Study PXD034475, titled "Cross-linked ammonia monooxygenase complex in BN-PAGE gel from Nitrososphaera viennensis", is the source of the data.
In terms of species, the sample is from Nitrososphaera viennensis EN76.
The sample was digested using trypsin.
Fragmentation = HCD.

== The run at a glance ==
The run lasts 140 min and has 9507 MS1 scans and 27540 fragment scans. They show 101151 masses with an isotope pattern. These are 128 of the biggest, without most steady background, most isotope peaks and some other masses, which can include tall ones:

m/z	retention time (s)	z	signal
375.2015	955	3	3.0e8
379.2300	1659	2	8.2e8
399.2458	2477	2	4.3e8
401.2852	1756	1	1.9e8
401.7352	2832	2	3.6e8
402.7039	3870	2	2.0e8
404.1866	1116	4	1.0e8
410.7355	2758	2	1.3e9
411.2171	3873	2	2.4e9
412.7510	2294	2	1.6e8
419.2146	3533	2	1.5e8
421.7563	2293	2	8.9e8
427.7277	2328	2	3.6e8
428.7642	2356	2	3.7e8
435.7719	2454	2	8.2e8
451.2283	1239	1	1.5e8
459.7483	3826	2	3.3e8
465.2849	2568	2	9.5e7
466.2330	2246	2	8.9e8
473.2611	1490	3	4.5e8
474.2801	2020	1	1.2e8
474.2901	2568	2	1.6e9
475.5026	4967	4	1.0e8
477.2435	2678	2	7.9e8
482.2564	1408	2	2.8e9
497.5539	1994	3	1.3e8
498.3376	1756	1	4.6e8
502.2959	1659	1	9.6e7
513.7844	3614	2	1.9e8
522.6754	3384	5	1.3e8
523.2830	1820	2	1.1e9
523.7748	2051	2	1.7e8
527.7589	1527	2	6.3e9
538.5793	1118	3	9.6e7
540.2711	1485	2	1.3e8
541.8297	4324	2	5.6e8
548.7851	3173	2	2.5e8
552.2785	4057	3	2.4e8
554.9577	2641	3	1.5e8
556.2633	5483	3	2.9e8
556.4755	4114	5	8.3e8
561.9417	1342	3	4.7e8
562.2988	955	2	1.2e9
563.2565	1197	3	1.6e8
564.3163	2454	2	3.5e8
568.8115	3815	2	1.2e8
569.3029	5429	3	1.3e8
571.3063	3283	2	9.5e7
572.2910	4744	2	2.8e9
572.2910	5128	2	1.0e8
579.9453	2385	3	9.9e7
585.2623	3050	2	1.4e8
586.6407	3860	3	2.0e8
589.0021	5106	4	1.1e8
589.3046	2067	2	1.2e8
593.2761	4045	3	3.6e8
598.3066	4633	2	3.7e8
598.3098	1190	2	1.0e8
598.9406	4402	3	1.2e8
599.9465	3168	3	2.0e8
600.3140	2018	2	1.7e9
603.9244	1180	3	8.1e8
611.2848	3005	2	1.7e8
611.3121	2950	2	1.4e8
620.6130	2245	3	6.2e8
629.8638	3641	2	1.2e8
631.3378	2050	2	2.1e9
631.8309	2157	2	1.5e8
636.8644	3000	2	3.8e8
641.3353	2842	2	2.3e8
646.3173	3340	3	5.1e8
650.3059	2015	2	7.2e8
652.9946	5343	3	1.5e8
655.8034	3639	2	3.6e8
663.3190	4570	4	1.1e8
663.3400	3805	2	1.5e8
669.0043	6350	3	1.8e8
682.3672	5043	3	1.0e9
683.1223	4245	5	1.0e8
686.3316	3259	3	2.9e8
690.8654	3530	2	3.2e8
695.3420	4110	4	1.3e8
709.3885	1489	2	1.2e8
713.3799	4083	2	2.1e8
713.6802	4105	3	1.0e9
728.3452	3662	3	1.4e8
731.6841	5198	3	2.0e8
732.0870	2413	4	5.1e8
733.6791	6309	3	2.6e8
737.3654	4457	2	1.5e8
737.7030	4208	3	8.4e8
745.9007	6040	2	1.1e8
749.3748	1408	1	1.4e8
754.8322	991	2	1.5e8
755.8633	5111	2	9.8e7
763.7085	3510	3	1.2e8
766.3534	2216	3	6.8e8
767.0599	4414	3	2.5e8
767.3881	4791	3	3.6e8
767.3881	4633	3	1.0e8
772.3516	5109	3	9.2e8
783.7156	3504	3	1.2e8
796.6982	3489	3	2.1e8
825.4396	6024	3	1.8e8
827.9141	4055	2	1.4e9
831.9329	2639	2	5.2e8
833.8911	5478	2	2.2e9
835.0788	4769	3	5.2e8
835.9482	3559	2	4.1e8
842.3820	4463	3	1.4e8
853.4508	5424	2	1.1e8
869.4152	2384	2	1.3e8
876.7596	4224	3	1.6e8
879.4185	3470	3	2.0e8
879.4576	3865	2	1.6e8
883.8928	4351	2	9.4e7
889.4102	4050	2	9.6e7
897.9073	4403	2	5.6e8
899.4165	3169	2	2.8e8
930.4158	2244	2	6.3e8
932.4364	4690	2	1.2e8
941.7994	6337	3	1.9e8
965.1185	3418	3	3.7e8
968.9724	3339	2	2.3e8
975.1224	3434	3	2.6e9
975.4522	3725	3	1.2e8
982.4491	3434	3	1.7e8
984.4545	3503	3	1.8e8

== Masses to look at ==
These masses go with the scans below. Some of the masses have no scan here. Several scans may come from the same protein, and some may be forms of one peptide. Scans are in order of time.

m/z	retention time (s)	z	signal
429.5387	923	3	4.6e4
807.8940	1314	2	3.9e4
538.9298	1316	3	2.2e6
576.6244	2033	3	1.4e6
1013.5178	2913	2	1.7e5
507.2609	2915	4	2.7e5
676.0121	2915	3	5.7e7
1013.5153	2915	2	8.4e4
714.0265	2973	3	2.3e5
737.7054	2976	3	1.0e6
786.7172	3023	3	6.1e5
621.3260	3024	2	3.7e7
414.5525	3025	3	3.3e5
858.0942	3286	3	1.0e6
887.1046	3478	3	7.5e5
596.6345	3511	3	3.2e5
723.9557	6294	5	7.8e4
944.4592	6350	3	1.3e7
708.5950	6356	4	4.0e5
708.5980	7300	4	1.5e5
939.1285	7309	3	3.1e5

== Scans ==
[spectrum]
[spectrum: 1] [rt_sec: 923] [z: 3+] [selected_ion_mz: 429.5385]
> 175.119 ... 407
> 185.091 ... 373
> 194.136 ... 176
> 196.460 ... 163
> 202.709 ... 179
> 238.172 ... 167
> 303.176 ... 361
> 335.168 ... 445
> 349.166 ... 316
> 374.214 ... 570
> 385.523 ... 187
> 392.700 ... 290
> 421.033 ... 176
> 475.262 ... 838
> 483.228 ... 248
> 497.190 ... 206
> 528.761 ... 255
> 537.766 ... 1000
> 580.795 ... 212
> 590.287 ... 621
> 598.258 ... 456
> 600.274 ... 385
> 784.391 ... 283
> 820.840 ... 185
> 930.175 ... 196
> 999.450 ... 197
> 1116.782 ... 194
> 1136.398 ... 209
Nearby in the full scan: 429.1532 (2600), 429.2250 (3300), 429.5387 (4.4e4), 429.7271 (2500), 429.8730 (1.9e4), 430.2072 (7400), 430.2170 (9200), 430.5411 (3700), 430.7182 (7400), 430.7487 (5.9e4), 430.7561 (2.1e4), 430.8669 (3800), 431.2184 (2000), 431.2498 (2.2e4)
Assignments: {"y1": 175.119, "y2": 303.176, "y3": 374.214, "y4": 475.262, "y5": 590.287, "y9++": 537.766, "b5": 598.258, "b6++": 349.166, "y9-H2O++": 528.761, "a2": 185.091, "PDRN internal": 483.228}
Proposed peptide: DPDRNVDTAQR - 99%
Source protein: Uncharacterized protein (NVIE_016740, A0A060HS03)

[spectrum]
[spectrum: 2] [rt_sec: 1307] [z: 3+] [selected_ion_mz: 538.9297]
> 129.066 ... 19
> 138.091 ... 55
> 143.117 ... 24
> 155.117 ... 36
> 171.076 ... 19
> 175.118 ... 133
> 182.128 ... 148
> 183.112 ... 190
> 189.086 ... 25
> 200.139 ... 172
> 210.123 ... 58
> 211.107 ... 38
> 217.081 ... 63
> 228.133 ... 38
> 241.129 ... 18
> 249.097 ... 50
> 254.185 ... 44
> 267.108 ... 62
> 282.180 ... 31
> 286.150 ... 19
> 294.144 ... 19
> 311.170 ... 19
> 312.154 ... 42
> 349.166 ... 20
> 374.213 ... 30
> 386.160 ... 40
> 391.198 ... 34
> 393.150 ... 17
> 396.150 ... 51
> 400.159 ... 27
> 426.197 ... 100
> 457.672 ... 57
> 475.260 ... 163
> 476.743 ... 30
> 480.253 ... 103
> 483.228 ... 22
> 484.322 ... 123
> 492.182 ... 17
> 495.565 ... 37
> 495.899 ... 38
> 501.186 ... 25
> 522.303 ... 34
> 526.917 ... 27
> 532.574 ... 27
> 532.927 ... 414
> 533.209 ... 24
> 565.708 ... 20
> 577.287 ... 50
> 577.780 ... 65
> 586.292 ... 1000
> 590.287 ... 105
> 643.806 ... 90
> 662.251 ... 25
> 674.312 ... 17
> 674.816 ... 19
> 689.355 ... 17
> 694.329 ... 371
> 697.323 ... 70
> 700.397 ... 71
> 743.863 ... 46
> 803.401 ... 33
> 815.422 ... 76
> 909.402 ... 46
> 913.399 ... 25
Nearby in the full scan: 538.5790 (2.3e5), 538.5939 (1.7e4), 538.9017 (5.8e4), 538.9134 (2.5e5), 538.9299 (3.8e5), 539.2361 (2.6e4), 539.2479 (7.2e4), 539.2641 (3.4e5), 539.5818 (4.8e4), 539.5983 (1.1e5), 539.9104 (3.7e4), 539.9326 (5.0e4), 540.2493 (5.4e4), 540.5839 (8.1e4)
Compared with scan 1, this peptide measures about 328.17 Da heavier. The peaks in common include that scan's y1, y3, y4 and y5.
Assignments: {"y1": 175.118, "y3": 374.213, "y4": 475.260, "y5": 590.287, "y6": 689.355, "y7": 803.401, "y8++": 480.253, "y10++": 586.292, "y11++": 643.806, "y12++": 694.329, "y13++": 743.863, "b2": 228.133, "y2-NH3": 286.150, "y10-H2O++": 577.287, "y10-NH3++": 577.780, "b2-H2O": 210.123, "b2-NH3": 211.107, "b3-H2O": 311.170, "b3-NH3": 312.154, "b4-H2O": 426.197, "b8-NH3": 909.402, "a2": 200.139, "p-H2O+++": 532.927, "TD-CO internal": 189.086, "TD internal": 217.081, "PDRN internal": 483.228, "PDRNVD internal": 697.323}
Proposed peptide: QVTDPDRNVDTAQR - 99%
Source protein: Uncharacterized protein (NVIE_016740, A0A060HS03)

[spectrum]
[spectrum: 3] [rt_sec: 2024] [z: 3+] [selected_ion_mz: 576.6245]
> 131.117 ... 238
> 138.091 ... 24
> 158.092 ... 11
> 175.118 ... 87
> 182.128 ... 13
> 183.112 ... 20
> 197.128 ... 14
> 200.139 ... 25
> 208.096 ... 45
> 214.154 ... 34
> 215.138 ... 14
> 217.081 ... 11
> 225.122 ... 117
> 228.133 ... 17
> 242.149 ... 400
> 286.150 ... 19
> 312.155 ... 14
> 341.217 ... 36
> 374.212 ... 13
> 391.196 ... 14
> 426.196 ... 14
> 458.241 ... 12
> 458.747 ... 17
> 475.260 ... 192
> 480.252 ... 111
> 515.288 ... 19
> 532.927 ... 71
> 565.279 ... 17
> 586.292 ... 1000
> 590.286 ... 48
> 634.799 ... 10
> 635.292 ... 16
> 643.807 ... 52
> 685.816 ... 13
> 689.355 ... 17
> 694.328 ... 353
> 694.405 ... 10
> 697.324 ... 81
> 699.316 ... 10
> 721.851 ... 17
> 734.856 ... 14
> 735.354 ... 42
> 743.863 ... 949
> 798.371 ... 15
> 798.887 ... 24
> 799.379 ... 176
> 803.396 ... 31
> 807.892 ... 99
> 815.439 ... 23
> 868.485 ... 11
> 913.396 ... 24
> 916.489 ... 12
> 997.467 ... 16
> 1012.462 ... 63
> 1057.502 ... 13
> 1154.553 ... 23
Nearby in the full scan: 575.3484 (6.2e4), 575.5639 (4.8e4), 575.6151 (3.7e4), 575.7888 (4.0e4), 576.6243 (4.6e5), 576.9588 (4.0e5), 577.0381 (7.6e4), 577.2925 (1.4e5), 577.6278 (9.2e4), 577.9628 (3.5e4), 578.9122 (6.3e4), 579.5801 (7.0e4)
Relative to scan 2, this peptide measures about 113.08 Da heavier. Recurring here: scan 2's y5, y6, y7, y8++, y10++, y11++, y12++ and y13++. Moved by the same mass: that scan's b2 to 341.217 (b3 here).
Assignments: {"y1": 175.118, "y3": 374.212, "y4": 475.260, "y5": 590.286, "y6": 689.355, "y7": 803.396, "y8++": 480.252, "y10++": 586.292, "y11++": 643.807, "y12++": 694.328, "y13++": 743.863, "y14++": 807.892, "b2": 242.149, "b3": 341.217, "y1-NH3": 158.092, "y2-NH3": 286.150, "y9-NH3": 1057.502, "y10-NH3": 1154.553, "y11-H2O++": 634.799, "y11-NH3++": 635.292, "y12-NH3++": 685.816, "y13-H2O++": 734.856, "y13-NH3++": 735.354, "y14-H2O++": 798.887, "y14-NH3++": 799.379, "b2-NH3": 225.122, "a2": 214.154, "QV-CO internal": 200.139, "TD internal": 217.081, "QV internal": 228.133, "PDRNVD internal": 697.324}
Proposed peptide: LQVTDPDRNVDTAQR - 99%
Source protein: Uncharacterized protein (NVIE_016740, A0A060HS03)

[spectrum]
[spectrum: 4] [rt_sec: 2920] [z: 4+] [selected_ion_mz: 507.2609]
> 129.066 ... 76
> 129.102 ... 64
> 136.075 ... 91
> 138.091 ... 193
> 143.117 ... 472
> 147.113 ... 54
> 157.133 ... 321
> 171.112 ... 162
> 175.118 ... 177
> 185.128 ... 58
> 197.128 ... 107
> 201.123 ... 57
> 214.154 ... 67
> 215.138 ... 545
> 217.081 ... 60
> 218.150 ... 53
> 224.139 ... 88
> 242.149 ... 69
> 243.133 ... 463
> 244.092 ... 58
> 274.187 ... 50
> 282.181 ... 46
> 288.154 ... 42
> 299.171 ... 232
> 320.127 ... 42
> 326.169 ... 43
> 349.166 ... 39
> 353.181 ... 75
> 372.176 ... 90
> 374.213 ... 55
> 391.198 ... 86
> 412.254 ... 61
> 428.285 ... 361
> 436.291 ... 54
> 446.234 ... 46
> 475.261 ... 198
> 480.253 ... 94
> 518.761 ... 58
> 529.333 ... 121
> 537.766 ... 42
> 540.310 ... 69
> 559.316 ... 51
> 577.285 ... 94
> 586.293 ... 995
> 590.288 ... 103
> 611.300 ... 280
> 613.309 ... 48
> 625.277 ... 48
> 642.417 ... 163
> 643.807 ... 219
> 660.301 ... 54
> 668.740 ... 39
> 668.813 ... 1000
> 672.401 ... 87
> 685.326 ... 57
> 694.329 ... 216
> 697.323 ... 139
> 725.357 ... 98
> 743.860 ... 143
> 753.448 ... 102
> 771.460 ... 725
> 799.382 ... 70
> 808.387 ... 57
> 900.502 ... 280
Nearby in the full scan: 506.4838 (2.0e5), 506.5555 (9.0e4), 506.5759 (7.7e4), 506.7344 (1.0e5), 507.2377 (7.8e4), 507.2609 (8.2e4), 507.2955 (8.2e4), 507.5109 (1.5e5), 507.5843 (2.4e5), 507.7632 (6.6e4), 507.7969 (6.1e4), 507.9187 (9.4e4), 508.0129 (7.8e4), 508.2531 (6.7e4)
Relative to scan 3, the neutral mass is about 298.16 Da heavier. The peaks in common include that scan's y3, y4, y5, y8++, y10++, y11++, y12++ and y13++. Moved by the same mass: scan 3's b2 to 540.310 (b5 here).
Assignments: {"y1": 175.118, "y3": 374.213, "y4": 475.261, "y5": 590.288, "y8++": 480.253, "y9++": 537.766, "y10++": 586.293, "y10+++": 391.198, "y11++": 643.807, "y12++": 694.329, "y13++": 743.860, "b2": 171.112, "b3": 299.171, "b4": 412.254, "b5": 540.310, "y10-H2O++": 577.285, "y12-H2O++": 685.326, "y14-NH3++": 799.382, "a2": 143.117, "PDRNVD internal": 697.323}
Proposed peptide: GIQLQVTDPDRNVDTAQR - 99%
Source protein: Uncharacterized protein (NVIE_016740, A0A060HS03)

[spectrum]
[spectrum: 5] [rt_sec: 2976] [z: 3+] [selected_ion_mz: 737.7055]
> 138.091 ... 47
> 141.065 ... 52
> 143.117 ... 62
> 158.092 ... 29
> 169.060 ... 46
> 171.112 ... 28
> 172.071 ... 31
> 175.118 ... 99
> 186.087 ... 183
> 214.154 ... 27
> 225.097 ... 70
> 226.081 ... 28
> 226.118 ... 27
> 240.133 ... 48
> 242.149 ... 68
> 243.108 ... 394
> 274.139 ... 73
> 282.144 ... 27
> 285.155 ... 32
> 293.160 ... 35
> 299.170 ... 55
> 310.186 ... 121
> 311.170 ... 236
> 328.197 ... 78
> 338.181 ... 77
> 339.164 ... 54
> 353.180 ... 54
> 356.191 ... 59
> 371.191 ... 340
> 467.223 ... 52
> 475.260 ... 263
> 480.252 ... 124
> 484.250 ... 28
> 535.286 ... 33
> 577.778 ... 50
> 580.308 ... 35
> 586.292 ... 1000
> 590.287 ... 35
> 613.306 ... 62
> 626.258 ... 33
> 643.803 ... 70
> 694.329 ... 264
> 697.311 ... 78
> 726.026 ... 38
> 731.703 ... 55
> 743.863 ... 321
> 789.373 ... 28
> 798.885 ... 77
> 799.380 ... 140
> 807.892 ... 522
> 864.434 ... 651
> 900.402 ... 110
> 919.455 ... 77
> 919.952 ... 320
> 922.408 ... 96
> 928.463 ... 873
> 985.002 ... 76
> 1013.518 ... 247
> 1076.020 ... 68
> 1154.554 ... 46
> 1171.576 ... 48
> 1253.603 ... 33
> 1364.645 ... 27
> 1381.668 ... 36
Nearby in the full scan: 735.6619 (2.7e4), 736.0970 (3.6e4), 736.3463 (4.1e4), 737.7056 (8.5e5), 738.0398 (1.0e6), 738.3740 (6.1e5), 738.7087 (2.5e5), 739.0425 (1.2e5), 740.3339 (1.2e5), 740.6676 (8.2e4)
Relative to scan 4, the neutral mass is about 185.08 Da heavier. Shared peaks include scan 4's y1, y4, y5, y8++, y10++, y11++, y12++ and y13++. Shifted by that mass: that scan's b2 to 356.191 (b4 here), b3 to 484.250 (b5 here).
Assignments: {"y1": 175.118, "y4": 475.260, "y5": 590.287, "y8++": 480.252, "y10": 1171.576, "y10++": 586.292, "y11++": 643.803, "y12++": 694.329, "y13++": 743.863, "y14++": 807.892, "y15++": 864.434, "y16++": 928.463, "y17++": 985.002, "y18++": 1013.518, "b2": 186.087, "b3": 243.108, "b4": 356.191, "b5": 484.250, "b17++": 919.455, "y10-NH3": 1154.554, "y10-NH3++": 577.778, "y14-H2O++": 798.885, "y14-NH3++": 799.380, "y16-NH3++": 919.952, "b2-NH3": 169.060, "b3-H2O": 225.097, "b3-NH3": 226.081, "b4-H2O": 338.181, "b4-NH3": 339.164, "b5-NH3": 467.223, "b6-NH3": 580.308, "a2": 158.092, "a4": 328.197, "p-H2O+++": 731.703, "GI-CO internal": 143.117, "GI internal": 171.112, "NG internal": 172.071, "IQ-CO internal": 214.154, "IQ internal": 242.149, "NGI internal": 285.155, "GIQ internal": 299.170}
Proposed peptide: ANGIQLQVTDPDRNVDTAQR - 99%
Source protein: Uncharacterized protein (NVIE_016740, A0A060HS03)

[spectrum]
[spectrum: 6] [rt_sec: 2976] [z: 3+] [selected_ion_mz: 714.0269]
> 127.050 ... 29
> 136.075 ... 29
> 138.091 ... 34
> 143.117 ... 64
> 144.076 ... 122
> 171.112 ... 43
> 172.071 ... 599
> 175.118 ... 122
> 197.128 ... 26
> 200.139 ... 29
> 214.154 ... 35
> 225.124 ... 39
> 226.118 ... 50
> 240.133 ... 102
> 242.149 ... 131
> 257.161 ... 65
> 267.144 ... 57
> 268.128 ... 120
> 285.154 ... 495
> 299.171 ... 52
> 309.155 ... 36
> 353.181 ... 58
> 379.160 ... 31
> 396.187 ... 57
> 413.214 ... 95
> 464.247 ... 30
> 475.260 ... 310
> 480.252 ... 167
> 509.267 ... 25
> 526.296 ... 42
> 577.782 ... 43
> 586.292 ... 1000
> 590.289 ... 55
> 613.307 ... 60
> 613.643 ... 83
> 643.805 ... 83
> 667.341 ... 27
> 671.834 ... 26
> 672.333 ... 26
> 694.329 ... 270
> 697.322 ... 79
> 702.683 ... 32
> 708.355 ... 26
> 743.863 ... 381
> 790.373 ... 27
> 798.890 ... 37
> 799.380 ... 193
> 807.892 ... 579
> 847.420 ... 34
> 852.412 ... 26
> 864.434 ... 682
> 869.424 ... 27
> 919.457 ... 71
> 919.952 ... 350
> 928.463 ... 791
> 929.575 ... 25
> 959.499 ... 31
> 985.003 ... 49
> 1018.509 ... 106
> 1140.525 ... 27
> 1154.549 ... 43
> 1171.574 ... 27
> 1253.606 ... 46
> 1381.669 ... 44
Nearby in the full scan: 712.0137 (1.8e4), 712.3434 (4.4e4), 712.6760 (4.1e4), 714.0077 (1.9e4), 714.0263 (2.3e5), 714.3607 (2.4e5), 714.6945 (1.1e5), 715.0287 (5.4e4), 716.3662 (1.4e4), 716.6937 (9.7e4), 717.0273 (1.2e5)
Relative to scan 5, the neutral mass is about 71.04 Da lighter. The peaks in common include that scan's y10++, y11++, y12++, y13++, y14++, y15++, y16++ and y17++. Moved by the same mass: that scan's b3 to 172.071 (b2 here), b4 to 285.154 (b3 here), b5 to 413.214 (b4 here).
Assignments: {"y1": 175.118, "y4": 475.260, "y5": 590.289, "y8": 959.499, "y8++": 480.252, "y10": 1171.574, "y10++": 586.292, "y11++": 643.805, "y12++": 694.329, "y13++": 743.863, "y14++": 807.892, "y15++": 864.434, "y16++": 928.463, "y17++": 985.003, "b2": 172.071, "b3": 285.154, "b4": 413.214, "b5": 526.296, "b17++": 919.457, "y6-NH3": 672.333, "y10-NH3": 1154.549, "y10-NH3++": 577.782, "y14-H2O++": 798.890, "y14-NH3++": 799.380, "y16-NH3++": 919.952, "b3-H2O": 267.144, "b3-NH3": 268.128, "b4-NH3": 396.187, "b5-NH3": 509.267, "a2": 144.076, "a3": 257.161, "p-NH3+++": 708.355, "GI-CO internal": 143.117, "GI internal": 171.112, "IQ-CO internal": 214.154, "IQ internal": 242.149, "GIQ internal": 299.171, "PDRNVD internal": 697.322}
Proposed peptide: NGIQLQVTDPDRNVDTAQR - 99%
Source protein: Uncharacterized protein (NVIE_016740, A0A060HS03)

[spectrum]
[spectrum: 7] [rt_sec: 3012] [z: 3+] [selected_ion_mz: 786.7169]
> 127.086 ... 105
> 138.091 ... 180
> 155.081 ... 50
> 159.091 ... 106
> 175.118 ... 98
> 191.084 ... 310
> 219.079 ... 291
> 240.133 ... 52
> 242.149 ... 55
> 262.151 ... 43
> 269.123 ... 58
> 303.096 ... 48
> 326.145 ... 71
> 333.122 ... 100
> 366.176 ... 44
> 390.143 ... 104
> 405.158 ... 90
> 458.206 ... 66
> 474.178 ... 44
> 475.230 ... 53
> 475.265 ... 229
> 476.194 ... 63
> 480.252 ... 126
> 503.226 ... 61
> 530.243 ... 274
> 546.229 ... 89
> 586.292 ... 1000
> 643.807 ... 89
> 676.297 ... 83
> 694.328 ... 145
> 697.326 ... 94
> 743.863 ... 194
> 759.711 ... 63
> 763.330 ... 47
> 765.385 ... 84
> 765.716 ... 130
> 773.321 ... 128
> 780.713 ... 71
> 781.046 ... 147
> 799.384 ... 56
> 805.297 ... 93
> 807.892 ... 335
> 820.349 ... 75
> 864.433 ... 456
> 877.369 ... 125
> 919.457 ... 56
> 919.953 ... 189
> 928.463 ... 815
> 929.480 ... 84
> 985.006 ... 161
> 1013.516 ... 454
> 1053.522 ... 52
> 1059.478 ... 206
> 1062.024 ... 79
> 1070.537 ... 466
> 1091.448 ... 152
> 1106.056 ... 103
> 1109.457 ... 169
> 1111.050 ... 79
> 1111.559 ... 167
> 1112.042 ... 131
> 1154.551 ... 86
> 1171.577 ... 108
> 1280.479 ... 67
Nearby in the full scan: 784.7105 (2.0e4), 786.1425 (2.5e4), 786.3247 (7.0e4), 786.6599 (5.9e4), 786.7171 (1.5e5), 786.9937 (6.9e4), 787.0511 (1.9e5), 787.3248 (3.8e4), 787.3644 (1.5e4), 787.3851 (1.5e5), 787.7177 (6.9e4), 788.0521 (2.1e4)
Against scan 5, this peptide measures about 147.03 Da heavier. Shared peaks include that scan's y11++, y12++, y13++, y14++, y15++, y16++, y17++ and y18++. Shifted by that mass: scan 5's b2 to 333.122 (b3 here), b3 to 390.143 (b4 here), b4 to 503.226 (b5 here).
Assignments: {"y1": 175.118, "y4": 475.265, "y8++": 480.252, "y10": 1171.577, "y10++": 586.292, "y11++": 643.807, "y12++": 694.328, "y13++": 743.863, "y14++": 807.892, "y15++": 864.433, "y16++": 928.463, "y17++": 985.006, "y18++": 1013.516, "y19++": 1070.537, "y20++": 1106.056, "b2": 219.079, "b3": 333.122, "b4": 390.143, "b5": 503.226, "y10-NH3": 1154.551, "y14-NH3++": 799.384, "y16-H2O++": 919.457, "y16-NH3++": 919.953, "y19-NH3++": 1062.024, "b2-CH4SO": 155.081, "b3-CH4SO": 269.123, "b4-CH4SO": 326.145, "a2": 191.084, "a5": 475.230, "p-CH4SO+++": 765.385, "p-H2O+++": 780.713, "p-NH3+++": 781.046, "IQ internal": 242.149, "PDRNVD internal": 697.326, "p-CH4SO+++ iso1": 765.716}
Proposed peptide: M[Oxidation]ANGIQLQVTDPDRNVDTAQR - 99%
Source protein: Uncharacterized protein (NVIE_016740, A0A060HS03)

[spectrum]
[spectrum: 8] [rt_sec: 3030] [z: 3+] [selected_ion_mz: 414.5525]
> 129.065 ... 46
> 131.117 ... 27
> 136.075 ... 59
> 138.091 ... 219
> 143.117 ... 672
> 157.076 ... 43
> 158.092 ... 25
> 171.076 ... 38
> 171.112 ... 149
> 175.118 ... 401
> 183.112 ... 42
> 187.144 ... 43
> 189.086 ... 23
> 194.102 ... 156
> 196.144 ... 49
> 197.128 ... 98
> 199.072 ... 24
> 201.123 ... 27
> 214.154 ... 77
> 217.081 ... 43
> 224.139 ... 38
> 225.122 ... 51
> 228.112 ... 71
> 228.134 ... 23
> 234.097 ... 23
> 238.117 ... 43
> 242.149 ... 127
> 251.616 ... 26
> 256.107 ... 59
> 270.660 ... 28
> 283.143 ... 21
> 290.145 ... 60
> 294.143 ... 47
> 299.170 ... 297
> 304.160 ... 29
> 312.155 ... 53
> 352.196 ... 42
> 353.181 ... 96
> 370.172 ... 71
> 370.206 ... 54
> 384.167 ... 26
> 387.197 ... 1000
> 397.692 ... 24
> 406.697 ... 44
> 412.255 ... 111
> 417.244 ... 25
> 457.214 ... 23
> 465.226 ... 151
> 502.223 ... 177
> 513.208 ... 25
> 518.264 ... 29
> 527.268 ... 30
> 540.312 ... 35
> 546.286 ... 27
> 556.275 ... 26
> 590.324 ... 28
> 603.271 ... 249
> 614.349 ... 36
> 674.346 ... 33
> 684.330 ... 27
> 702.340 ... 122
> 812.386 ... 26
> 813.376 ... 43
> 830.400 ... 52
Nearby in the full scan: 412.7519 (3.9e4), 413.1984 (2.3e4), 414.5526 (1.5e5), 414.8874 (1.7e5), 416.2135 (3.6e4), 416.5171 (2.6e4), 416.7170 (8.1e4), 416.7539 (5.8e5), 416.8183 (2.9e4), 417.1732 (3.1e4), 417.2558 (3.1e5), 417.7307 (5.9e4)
Compared with scan 4, this peptide measures about 784.38 Da lighter. The peaks in common include scan 4's b2, b3, b4, b5 and y1. Shifted by that mass, divided by the ion's charge: that scan's y10++ to 194.102 (y3++ here), y11++ to 251.616 (y4++ here).
Assignments: {"y1": 175.118, "y2": 290.145, "y3": 387.197, "y3++": 194.102, "y4": 502.223, "y4++": 251.616, "y5": 603.271, "y6": 702.340, "y7": 830.400, "b2": 171.112, "b3": 299.170, "b4": 412.255, "b5": 540.312, "y1-NH3": 158.092, "y3-NH3": 370.172, "y6-H2O": 684.330, "y7-H2O": 812.386, "y7-NH3": 813.376, "y7-H2O++": 406.697, "y9-H2O++": 527.268, "a2": 143.117, "VT-H2O internal": 183.112, "TD-CO internal": 189.086, "TD-H2O internal": 199.072, "VT internal": 201.123, "IQ-CO internal": 214.154, "TD internal": 217.081, "QV internal": 228.134, "IQ internal": 242.149, "QLQ internal": 370.206}
Proposed peptide: GIQLQVTDPDR - 99%
Source protein: Uncharacterized protein (NVIE_016740, A0A060HS03)

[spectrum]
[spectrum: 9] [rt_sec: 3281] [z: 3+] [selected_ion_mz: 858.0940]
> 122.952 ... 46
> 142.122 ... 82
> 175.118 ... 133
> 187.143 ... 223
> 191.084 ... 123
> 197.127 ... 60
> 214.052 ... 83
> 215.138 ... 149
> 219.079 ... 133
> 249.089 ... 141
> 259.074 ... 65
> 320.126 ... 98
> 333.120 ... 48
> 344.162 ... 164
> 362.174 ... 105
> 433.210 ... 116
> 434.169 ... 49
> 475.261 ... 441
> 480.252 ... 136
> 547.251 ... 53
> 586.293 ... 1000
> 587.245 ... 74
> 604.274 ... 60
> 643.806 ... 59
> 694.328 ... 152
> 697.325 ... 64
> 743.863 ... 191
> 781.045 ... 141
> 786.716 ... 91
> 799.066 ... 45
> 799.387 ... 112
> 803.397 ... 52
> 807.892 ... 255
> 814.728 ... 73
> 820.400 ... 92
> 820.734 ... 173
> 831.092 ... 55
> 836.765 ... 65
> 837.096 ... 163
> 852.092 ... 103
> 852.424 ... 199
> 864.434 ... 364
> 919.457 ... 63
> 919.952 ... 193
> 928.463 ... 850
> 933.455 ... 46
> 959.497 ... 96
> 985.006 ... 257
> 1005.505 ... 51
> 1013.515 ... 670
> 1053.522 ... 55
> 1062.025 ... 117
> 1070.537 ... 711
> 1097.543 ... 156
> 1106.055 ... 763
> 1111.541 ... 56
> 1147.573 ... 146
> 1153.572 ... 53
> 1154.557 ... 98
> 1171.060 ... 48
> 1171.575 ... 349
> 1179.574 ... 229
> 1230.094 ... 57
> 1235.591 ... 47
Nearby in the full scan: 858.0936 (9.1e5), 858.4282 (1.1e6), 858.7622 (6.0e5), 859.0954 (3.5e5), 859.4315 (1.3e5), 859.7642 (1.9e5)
Compared with scan 7, the neutral mass is about 214.13 Da heavier. The peaks in common include that scan's y13++, y14++, y15++, y16++, y17++, y18++, y19++ and y20++. Shifted by that mass: scan 7's b2 to 433.210 (b4 here), b3 to 547.251 (b5 here), b4 to 604.274 (b6 here).
Assignments: {"y1": 175.118, "y4": 475.261, "y7": 803.397, "y8": 959.497, "y8++": 480.252, "y10": 1171.575, "y10++": 586.293, "y11++": 643.806, "y12++": 694.328, "y13++": 743.863, "y14++": 807.892, "y15++": 864.434, "y16++": 928.463, "y17++": 985.006, "y18++": 1013.515, "y19++": 1070.537, "y20++": 1106.055, "y21++": 1179.574, "y21+++": 786.716, "y22++": 1230.094, "y22+++": 820.400, "b2": 215.138, "b3": 362.174, "b4": 433.210, "b5": 547.251, "b6": 604.274, "y10-H2O": 1153.572, "y10-NH3": 1154.557, "y16-H2O++": 919.457, "y16-NH3++": 919.952, "y19-NH3++": 1062.025, "y20-NH3++": 1097.543, "y21-CH4SO++": 1147.573, "y21-NH3++": 1171.060, "b2-H2O": 197.127, "b3-H2O": 344.162, "b6-NH3": 587.245, "b17-H2O++": 933.455, "a2": 187.143, "p-CH4SO+++": 836.765, "p-H2O+++": 852.092, "p-NH3+++": 852.424, "M[Oxidation]A-CO internal": 191.084, "M[Oxidation]A internal": 219.079, "TM[Oxidation] internal": 249.089, "TM[Oxidation]A internal": 320.126, "M[Oxidation]AN internal": 333.120, "TM[Oxidation]AN internal": 434.169, "PDRNVD internal": 697.325, "y22+++ iso1": 820.734, "p-CH4SO+++ iso1": 837.096}
Proposed peptide: ITM[Oxidation]ANGIQLQVTDPDRNVDTAQR - 99%
Source protein: Uncharacterized protein (NVIE_016740, A0A060HS03)

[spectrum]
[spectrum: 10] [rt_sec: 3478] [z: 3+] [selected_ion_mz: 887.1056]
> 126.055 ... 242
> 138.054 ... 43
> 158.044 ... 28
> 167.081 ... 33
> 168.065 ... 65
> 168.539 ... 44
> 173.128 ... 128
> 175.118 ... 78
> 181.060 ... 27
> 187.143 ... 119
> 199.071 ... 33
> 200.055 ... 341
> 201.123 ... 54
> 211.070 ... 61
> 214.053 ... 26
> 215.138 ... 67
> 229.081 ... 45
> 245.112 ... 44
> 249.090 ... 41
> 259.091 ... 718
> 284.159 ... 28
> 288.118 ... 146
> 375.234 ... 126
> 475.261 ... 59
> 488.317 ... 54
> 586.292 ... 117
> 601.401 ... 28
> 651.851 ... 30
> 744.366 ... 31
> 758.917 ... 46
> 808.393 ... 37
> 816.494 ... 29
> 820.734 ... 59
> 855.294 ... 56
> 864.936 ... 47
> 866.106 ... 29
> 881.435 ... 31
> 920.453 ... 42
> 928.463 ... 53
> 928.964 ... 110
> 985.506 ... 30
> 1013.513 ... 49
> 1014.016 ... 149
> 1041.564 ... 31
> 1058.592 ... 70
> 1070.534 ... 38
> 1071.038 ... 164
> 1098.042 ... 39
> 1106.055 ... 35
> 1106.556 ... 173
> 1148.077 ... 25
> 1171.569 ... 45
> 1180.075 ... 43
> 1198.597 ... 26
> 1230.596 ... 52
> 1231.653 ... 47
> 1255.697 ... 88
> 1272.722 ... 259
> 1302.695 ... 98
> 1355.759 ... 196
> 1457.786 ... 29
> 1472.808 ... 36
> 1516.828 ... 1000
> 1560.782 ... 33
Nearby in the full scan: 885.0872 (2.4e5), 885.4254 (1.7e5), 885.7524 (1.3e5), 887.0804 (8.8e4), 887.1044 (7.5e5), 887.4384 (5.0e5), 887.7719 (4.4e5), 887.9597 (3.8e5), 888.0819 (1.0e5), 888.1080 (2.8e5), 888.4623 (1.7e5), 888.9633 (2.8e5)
Compared with scan 9, this peptide measures about 87.03 Da heavier. The peaks in common include scan 9's y1, y4, y10, y10++, y16++, y18++, y19++ and y20++.
Assignments: {"y1": 175.118, "y4": 475.261, "y10": 1171.569, "y10++": 586.292, "y16++": 928.463, "y18++": 1013.513, "y19++": 1070.534, "y20++": 1106.055, "b2": 201.123, "b17++": 928.964, "b3-H2O": 284.159, "b17-NH3++": 920.453, "a2": 173.128, "p-NH3+++": 881.435}
Proposed peptide: SITM[Oxidation]ANGIQLQVTDPDRNVDTAQR - 90%
Source protein: Uncharacterized protein (NVIE_016740, A0A060HS03)

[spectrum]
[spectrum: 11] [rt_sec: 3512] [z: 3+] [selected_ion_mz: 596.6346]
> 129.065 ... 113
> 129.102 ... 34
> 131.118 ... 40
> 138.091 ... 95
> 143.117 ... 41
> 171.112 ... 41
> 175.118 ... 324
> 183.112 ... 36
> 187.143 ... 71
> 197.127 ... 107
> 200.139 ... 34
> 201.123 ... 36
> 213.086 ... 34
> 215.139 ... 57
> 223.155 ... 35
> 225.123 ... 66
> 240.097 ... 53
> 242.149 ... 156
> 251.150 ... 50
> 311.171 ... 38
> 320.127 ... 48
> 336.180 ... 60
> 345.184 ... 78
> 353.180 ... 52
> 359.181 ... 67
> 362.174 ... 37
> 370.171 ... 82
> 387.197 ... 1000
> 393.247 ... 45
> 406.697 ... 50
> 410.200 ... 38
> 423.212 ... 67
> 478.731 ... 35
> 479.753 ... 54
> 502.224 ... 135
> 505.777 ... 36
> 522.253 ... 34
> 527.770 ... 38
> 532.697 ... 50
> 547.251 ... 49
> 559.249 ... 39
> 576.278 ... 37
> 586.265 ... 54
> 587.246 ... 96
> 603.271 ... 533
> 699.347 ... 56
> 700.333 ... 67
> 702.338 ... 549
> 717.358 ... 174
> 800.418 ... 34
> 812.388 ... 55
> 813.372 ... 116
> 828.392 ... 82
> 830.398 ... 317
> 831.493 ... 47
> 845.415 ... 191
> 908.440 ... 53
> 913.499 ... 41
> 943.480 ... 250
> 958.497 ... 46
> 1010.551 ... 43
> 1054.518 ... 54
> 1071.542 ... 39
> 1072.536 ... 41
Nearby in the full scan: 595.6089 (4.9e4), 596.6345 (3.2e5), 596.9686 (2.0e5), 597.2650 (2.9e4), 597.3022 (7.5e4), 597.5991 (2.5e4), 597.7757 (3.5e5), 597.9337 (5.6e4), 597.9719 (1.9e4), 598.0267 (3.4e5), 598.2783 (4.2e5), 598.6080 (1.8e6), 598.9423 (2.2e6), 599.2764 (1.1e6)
Against scan 9, the neutral mass is about 784.38 Da lighter. Recurring here: scan 9's b2, b3, b5 and y1. Moved by the same mass: that scan's y10 to 387.197 (y3 here).
Assignments: {"y1": 175.118, "y3": 387.197, "y4": 502.224, "y5": 603.271, "y6": 702.338, "y7": 830.398, "y8": 943.480, "y9": 1071.542, "b2": 215.139, "b3": 362.174, "b5": 547.251, "b7": 717.358, "b8": 845.415, "b9": 958.497, "y3-NH3": 370.171, "y7-H2O": 812.388, "y7-NH3": 813.372, "y7-H2O++": 406.697, "y9-NH3": 1054.518, "b2-H2O": 197.127, "b6-H2O": 586.265, "b6-NH3": 587.246, "b7-H2O": 699.347, "b7-NH3": 700.333, "b8-NH3": 828.392, "a2": 187.143, "GI-CO internal": 143.117, "GI internal": 171.112, "VT-H2O internal": 183.112, "VT internal": 201.123, "DP internal": 213.086, "IQ internal": 242.149, "TM[Oxidation]A internal": 320.127, "y9 iso1": 1072.536}
Proposed peptide: ITM[Oxidation]ANGIQLQVTDPDR - 99%
Source protein: Uncharacterized protein (NVIE_016740, A0A060HS03)

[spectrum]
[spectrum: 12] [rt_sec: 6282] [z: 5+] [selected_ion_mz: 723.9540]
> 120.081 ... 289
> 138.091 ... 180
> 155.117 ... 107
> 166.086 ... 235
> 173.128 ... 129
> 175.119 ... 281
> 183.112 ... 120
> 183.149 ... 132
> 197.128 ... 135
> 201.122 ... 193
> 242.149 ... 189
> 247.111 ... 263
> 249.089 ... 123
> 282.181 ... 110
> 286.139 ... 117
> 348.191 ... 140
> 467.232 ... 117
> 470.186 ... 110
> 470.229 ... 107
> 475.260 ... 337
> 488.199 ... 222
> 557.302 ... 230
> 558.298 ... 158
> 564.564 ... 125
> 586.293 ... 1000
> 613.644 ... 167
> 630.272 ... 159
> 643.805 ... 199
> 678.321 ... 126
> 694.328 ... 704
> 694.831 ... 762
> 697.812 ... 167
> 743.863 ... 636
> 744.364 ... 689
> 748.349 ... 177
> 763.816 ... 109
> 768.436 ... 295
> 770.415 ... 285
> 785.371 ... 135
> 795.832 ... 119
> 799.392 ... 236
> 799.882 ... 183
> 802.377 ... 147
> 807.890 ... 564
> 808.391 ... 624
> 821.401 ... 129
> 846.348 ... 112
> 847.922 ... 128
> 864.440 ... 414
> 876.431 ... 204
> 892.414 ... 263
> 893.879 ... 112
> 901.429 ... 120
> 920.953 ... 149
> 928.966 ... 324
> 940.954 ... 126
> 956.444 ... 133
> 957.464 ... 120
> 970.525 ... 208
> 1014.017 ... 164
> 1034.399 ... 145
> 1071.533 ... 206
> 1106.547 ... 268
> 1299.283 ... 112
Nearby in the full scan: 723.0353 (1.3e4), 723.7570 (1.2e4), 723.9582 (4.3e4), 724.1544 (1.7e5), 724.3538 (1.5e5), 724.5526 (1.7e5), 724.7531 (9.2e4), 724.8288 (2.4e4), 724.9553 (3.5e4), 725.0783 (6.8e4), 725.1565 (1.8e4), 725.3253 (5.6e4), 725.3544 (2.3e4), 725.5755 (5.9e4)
Relative to scan 10, the neutral mass is about 956.44 Da heavier. The peaks in common include that scan's y1, y4 and y10++.
Assignments: {"y1": 175.119, "y4": 475.260, "y10++": 586.293, "y11++": 643.805, "y12++": 694.328, "y13++": 743.863, "y14++": 807.890, "y15++": 864.440, "y18++": 1014.017, "y20++": 1106.547, "DGL internal": 286.139, "y12++ iso1": 694.831, "y13++ iso1": 744.364, "y14++ iso1": 808.391}
Proposed peptide: NDDGLLGVTASITM[Oxidation]ANGIQ[Deamidated]LQVTDPDRNVDTAQR - 55% / NDDGLLGVTASITM[Oxidation]AN[Deamidated]GIQLQVTDPDRNVDTAQR - 30%
The fragments leave the site open.
Source protein: Uncharacterized protein (NVIE_016740, A0A060HS03)

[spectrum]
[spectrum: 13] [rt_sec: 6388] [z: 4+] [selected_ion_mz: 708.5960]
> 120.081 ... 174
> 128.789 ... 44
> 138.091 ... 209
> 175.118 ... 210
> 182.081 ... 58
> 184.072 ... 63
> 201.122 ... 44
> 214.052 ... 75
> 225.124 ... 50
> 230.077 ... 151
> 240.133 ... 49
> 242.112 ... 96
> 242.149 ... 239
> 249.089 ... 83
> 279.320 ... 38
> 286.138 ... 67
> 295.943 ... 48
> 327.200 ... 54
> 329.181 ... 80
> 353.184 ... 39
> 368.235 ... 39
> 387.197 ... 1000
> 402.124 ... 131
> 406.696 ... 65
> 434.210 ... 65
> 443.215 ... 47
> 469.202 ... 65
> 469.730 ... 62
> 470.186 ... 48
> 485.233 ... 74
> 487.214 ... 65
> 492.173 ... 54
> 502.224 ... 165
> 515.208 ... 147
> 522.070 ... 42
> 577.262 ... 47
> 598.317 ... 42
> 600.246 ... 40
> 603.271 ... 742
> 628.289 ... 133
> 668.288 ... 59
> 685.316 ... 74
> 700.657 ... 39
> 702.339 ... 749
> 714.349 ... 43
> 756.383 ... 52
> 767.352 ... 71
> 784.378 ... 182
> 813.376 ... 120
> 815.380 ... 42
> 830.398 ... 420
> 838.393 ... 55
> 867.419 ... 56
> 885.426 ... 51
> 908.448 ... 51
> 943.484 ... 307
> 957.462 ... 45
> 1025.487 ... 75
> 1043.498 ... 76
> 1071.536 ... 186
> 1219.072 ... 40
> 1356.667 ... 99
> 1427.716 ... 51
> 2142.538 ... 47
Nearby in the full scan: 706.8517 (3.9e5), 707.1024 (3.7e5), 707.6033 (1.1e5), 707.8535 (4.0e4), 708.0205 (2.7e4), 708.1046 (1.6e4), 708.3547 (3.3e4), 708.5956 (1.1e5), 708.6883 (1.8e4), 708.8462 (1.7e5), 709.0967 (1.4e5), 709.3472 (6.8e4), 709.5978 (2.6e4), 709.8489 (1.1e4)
Against scan 11, this peptide measures about 1043.47 Da heavier. The peaks in common include scan 11's y1, y3, y4, y5, y6, y7, y8 and y9.
Assignments: {"y1": 175.118, "y3": 387.197, "y4": 502.224, "y5": 603.271, "y6": 702.339, "y7": 830.398, "y8": 943.484, "y9": 1071.536, "y12": 1356.667, "y13": 1427.716, "y13++": 714.349, "y15++": 838.393, "b2": 230.077, "b4": 402.124, "b5": 515.208, "b6": 628.289, "b7": 685.316, "b8": 784.378, "b9": 885.426, "b11": 1043.498, "y7-NH3": 813.376, "y7-H2O++": 406.696, "b7-NH3": 668.288, "b8-NH3": 767.352, "b9-H2O": 867.419, "b11-H2O": 1025.487, "a5": 487.214, "a8": 756.383, "VT internal": 201.122, "IQ internal": 242.149, "TM[Oxidation] internal": 249.089, "DGL internal": 286.138, "QVT internal": 329.181}
Proposed peptide: NDDGLLGVTASITM[Oxidation]AN[Deamidated]GIQLQVTDPDR - 95%
Source protein: Uncharacterized protein (NVIE_016740, A0A060HS03)

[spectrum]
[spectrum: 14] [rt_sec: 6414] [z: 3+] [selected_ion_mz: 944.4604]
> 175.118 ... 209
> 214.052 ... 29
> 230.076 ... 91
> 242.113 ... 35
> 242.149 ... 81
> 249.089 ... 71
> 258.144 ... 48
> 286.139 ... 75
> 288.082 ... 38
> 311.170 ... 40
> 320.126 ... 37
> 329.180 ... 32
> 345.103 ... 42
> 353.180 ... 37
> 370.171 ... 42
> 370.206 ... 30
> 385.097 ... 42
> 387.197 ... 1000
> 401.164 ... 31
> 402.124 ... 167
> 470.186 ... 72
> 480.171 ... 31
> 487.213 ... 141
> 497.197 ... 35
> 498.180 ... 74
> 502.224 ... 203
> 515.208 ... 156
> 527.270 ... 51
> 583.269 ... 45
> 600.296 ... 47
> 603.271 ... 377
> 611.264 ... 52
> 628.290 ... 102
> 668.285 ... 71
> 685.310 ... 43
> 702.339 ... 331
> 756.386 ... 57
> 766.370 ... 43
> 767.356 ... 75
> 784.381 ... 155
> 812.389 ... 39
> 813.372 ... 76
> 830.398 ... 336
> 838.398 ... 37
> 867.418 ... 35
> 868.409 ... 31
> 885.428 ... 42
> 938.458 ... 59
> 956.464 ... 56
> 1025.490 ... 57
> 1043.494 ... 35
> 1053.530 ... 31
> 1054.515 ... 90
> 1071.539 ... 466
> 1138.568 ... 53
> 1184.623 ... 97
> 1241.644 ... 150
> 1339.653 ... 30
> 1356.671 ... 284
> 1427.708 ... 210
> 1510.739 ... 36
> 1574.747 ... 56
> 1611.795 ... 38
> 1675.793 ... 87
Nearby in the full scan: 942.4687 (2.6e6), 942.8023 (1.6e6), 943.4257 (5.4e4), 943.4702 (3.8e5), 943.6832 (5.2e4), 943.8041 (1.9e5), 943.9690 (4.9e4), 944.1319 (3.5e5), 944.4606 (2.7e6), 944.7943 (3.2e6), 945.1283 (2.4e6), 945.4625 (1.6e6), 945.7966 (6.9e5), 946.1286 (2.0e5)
The same neutral mass as scan 13, at another charge and at about the same time. Shared peaks include that scan's y4, y5, y6, y7, y9, y12, y13 and y15++.
Assignments: {"y1": 175.118, "y3": 387.197, "y4": 502.224, "y5": 603.271, "y6": 702.339, "y7": 830.398, "y9": 1071.539, "y10": 1184.623, "y11": 1241.644, "y12": 1356.671, "y13": 1427.708, "y14": 1574.747, "y15": 1675.793, "y15++": 838.398, "y17++": 938.458, "b2": 230.076, "b3": 345.103, "b4": 402.124, "b5": 515.208, "b6": 628.290, "b7": 685.310, "b8": 784.381, "b9": 885.428, "b10": 956.464, "b11": 1043.494, "y3-NH3": 370.171, "y7-H2O": 812.389, "y7-NH3": 813.372, "y9-H2O": 1053.530, "y9-NH3": 1054.515, "y9-H2O++": 527.270, "y12-NH3": 1339.653, "y14-CH4SO": 1510.739, "y15-CH4SO": 1611.795, "b4-NH3": 385.097, "b5-H2O": 497.197, "b5-NH3": 498.180, "b6-NH3": 611.264, "b7-NH3": 668.285, "b8-H2O": 766.370, "b8-NH3": 767.356, "b9-H2O": 867.418, "b9-NH3": 868.409, "b11-H2O": 1025.490, "b12-H2O": 1138.568, "a5": 487.213, "a6": 600.296, "a8": 756.386, "IQ internal": 242.149, "TM[Oxidation] internal": 249.089, "GVT internal": 258.144, "DGL internal": 286.139, "DDG internal": 288.082, "QVT-H2O internal": 311.170, "TM[Oxidation]A internal": 320.126, "QVT internal": 329.180, "QLQ internal": 370.206, "DDGL internal": 401.164}
Proposed peptide: NDDGLLGVTASITM[Oxidation]AN[Deamidated]GIQLQVTDPDR - 99%
Source protein: Uncharacterized protein (NVIE_016740, A0A060HS03)

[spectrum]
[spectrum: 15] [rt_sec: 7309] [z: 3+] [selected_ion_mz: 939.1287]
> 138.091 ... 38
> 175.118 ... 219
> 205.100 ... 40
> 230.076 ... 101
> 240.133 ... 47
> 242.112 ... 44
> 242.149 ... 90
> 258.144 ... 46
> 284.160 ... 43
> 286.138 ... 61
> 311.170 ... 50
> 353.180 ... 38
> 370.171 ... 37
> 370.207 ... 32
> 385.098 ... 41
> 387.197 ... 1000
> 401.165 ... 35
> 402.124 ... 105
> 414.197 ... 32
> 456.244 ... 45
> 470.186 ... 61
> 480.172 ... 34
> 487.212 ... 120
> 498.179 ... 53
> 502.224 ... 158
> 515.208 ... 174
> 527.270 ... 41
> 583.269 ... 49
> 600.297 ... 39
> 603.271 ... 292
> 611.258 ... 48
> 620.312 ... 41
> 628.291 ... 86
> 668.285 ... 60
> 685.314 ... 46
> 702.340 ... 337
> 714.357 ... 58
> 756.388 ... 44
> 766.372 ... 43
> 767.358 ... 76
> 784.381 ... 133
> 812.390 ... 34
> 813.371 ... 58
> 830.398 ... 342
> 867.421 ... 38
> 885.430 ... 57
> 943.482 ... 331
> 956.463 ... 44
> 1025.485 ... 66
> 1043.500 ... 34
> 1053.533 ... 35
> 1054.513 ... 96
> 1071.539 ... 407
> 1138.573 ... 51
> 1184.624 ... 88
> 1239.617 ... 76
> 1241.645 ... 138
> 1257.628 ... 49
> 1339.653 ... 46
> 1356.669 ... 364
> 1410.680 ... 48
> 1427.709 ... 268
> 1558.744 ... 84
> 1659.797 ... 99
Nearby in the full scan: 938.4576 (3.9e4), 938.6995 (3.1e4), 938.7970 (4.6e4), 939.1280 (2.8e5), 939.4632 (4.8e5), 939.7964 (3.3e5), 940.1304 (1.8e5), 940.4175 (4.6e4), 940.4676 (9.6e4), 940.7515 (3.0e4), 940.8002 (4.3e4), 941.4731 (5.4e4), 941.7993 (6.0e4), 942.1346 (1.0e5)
Relative to scan 13, the neutral mass is about 15.99 Da lighter. Recurring here: scan 13's y5, y6, y7, y8, y9, y12, y13 and y13++.
Assignments: {"y1": 175.118, "y3": 387.197, "y4": 502.224, "y5": 603.271, "y6": 702.340, "y7": 830.398, "y8": 943.482, "y9": 1071.539, "y10": 1184.624, "y11": 1241.645, "y12": 1356.669, "y13": 1427.709, "y13++": 714.357, "y14": 1558.744, "y15": 1659.797, "b2": 230.076, "b4": 402.124, "b5": 515.208, "b6": 628.291, "b7": 685.314, "b8": 784.381, "b9": 885.430, "b10": 956.463, "b11": 1043.500, "b13": 1257.628, "y3-NH3": 370.171, "y7-H2O": 812.390, "y7-NH3": 813.371, "y9-H2O": 1053.533, "y9-NH3": 1054.513, "y9-H2O++": 527.270, "y12-NH3": 1339.653, "y13-NH3": 1410.680, "b4-NH3": 385.098, "b5-NH3": 498.179, "b7-NH3": 668.285, "b8-H2O": 766.372, "b8-NH3": 767.358, "b9-H2O": 867.421, "b11-H2O": 1025.485, "b12-H2O": 1138.573, "b13-H2O": 1239.617, "a5": 487.212, "a6": 600.297, "a8": 756.388, "GVT-H2O internal": 240.133, "IQ internal": 242.149, "GVT internal": 258.144, "DGL internal": 286.138, "QLQ internal": 370.207, "DDGL internal": 401.165, "N[Deamidated]GIQ internal": 414.197}
Proposed peptide: NDDGLLGVTASITMAN[Deamidated]GIQLQVTDPDR - 99%
Source protein: Uncharacterized protein (NVIE_016740, A0A060HS03)

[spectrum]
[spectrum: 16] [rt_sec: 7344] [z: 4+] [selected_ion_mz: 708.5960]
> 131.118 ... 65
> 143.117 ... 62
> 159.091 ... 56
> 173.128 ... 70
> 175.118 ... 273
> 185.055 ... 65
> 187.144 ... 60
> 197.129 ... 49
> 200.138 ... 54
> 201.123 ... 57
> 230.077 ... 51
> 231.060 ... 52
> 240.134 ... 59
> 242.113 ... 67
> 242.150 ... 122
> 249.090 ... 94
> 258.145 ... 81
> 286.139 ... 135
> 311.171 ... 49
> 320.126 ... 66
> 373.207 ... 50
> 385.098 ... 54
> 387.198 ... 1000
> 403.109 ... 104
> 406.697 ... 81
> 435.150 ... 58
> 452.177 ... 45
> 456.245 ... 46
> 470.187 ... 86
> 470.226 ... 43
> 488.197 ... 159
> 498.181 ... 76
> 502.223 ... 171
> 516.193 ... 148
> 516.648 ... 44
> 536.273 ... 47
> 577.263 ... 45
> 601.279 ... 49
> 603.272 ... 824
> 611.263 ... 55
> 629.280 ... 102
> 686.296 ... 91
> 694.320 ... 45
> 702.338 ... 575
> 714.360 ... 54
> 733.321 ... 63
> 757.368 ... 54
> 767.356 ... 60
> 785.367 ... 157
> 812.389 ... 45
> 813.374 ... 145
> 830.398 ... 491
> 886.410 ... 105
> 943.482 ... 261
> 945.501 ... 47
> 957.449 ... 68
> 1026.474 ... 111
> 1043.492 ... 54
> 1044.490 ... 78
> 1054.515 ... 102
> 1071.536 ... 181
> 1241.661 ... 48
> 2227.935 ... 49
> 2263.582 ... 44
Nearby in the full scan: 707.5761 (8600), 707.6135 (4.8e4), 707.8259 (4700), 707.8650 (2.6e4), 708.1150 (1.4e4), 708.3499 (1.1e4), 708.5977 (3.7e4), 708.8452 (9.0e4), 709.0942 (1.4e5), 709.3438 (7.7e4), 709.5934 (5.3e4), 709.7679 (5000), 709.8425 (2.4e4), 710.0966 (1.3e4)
Same precursor as scan 13, but 16 min later. A modification may sit on another residue here, which would move the fragments between the two sites. Shared peaks include scan 13's y1, y3, y4, y5, y6, y7, y8 and y9.
Assignments: {"y1": 175.118, "y3": 387.198, "y4": 502.223, "y5": 603.272, "y6": 702.338, "y7": 830.398, "y8": 943.482, "y9": 1071.536, "y9++": 536.273, "b2": 231.060, "b4": 403.109, "b5": 516.193, "b6": 629.280, "b7": 686.296, "b8": 785.367, "b9": 886.410, "b10": 957.449, "b11": 1044.490, "y7-H2O": 812.389, "y7-NH3": 813.374, "y7-H2O++": 406.697, "y9-NH3": 1054.515, "b4-H2O": 385.098, "b5-H2O": 498.181, "b6-H2O": 611.263, "b8-H2O": 767.356, "b11-H2O": 1026.474, "a5": 488.197, "a6": 601.279, "a8": 757.368, "VT-CO internal": 173.128, "VT internal": 201.123, "GVT-H2O internal": 240.134, "IQ internal": 242.150, "TM[Oxidation] internal": 249.090, "GVT internal": 258.145, "DGL internal": 286.139, "TM[Oxidation]A internal": 320.126, "TASI internal": 373.207}
Proposed peptide: N[Deamidated]DDGLLGVTASITM[Oxidation]ANGIQLQVTDPDR - 98%
Source protein: Uncharacterized protein (NVIE_016740, A0A060HS03)

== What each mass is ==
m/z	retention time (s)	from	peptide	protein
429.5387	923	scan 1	DPDRNVDTAQR	Uncharacterized protein (A0A060HS03)
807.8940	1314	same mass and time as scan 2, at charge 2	QVTDPDRNVDTAQR	Uncharacterized protein (A0A060HS03)
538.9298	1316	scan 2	QVTDPDRNVDTAQR	Uncharacterized protein (A0A060HS03)
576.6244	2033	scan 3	LQVTDPDRNVDTAQR	Uncharacterized protein (A0A060HS03)
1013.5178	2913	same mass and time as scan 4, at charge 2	GIQLQVTDPDRNVDTAQR	Uncharacterized protein (A0A060HS03)
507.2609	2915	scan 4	GIQLQVTDPDRNVDTAQR	Uncharacterized protein (A0A060HS03)
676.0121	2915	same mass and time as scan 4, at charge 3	GIQLQVTDPDRNVDTAQR	Uncharacterized protein (A0A060HS03)
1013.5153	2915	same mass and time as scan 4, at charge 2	GIQLQVTDPDRNVDTAQR	Uncharacterized protein (A0A060HS03)
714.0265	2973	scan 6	NGIQLQVTDPDRNVDTAQR	Uncharacterized protein (A0A060HS03)
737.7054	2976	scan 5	ANGIQLQVTDPDRNVDTAQR	Uncharacterized protein (A0A060HS03)
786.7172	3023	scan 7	M[Oxidation]ANGIQLQVTDPDRNVDTAQR	Uncharacterized protein (A0A060HS03)
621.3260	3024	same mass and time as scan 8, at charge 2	GIQLQVTDPDR	Uncharacterized protein (A0A060HS03)
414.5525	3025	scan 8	GIQLQVTDPDR	Uncharacterized protein (A0A060HS03)
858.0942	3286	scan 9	ITM[Oxidation]ANGIQLQVTDPDRNVDTAQR	Uncharacterized protein (A0A060HS03)
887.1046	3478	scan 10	SITM[Oxidation]ANGIQLQVTDPDRNVDTAQR	Uncharacterized protein (A0A060HS03)
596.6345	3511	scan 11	ITM[Oxidation]ANGIQLQVTDPDR	Uncharacterized protein (A0A060HS03)
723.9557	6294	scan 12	NDDGLLGVTASITM[Oxidation]ANGIQ[Deamidated]LQVTDPDRNVDTAQR (site uncertain)	Uncharacterized protein (A0A060HS03)
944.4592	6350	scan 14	NDDGLLGVTASITM[Oxidation]AN[Deamidated]GIQLQVTDPDR	Uncharacterized protein (A0A060HS03)
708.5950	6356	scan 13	NDDGLLGVTASITM[Oxidation]AN[Deamidated]GIQLQVTDPDR	Uncharacterized protein (A0A060HS03)
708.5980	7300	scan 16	N[Deamidated]DDGLLGVTASITM[Oxidation]ANGIQLQVTDPDR	Uncharacterized protein (A0A060HS03)
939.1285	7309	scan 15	NDDGLLGVTASITMAN[Deamidated]GIQLQVTDPDR	Uncharacterized protein (A0A060HS03)

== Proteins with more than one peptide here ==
- Scans 1, 2, 3, 4, 5, 6, 7, 8, 9, 10, 11, 12, 13, 14, 15 and 16: 13 peptides of Uncharacterized protein (NVIE_016740, A0A060HS03). These scans cover residues 328-361 of its 1202 residues.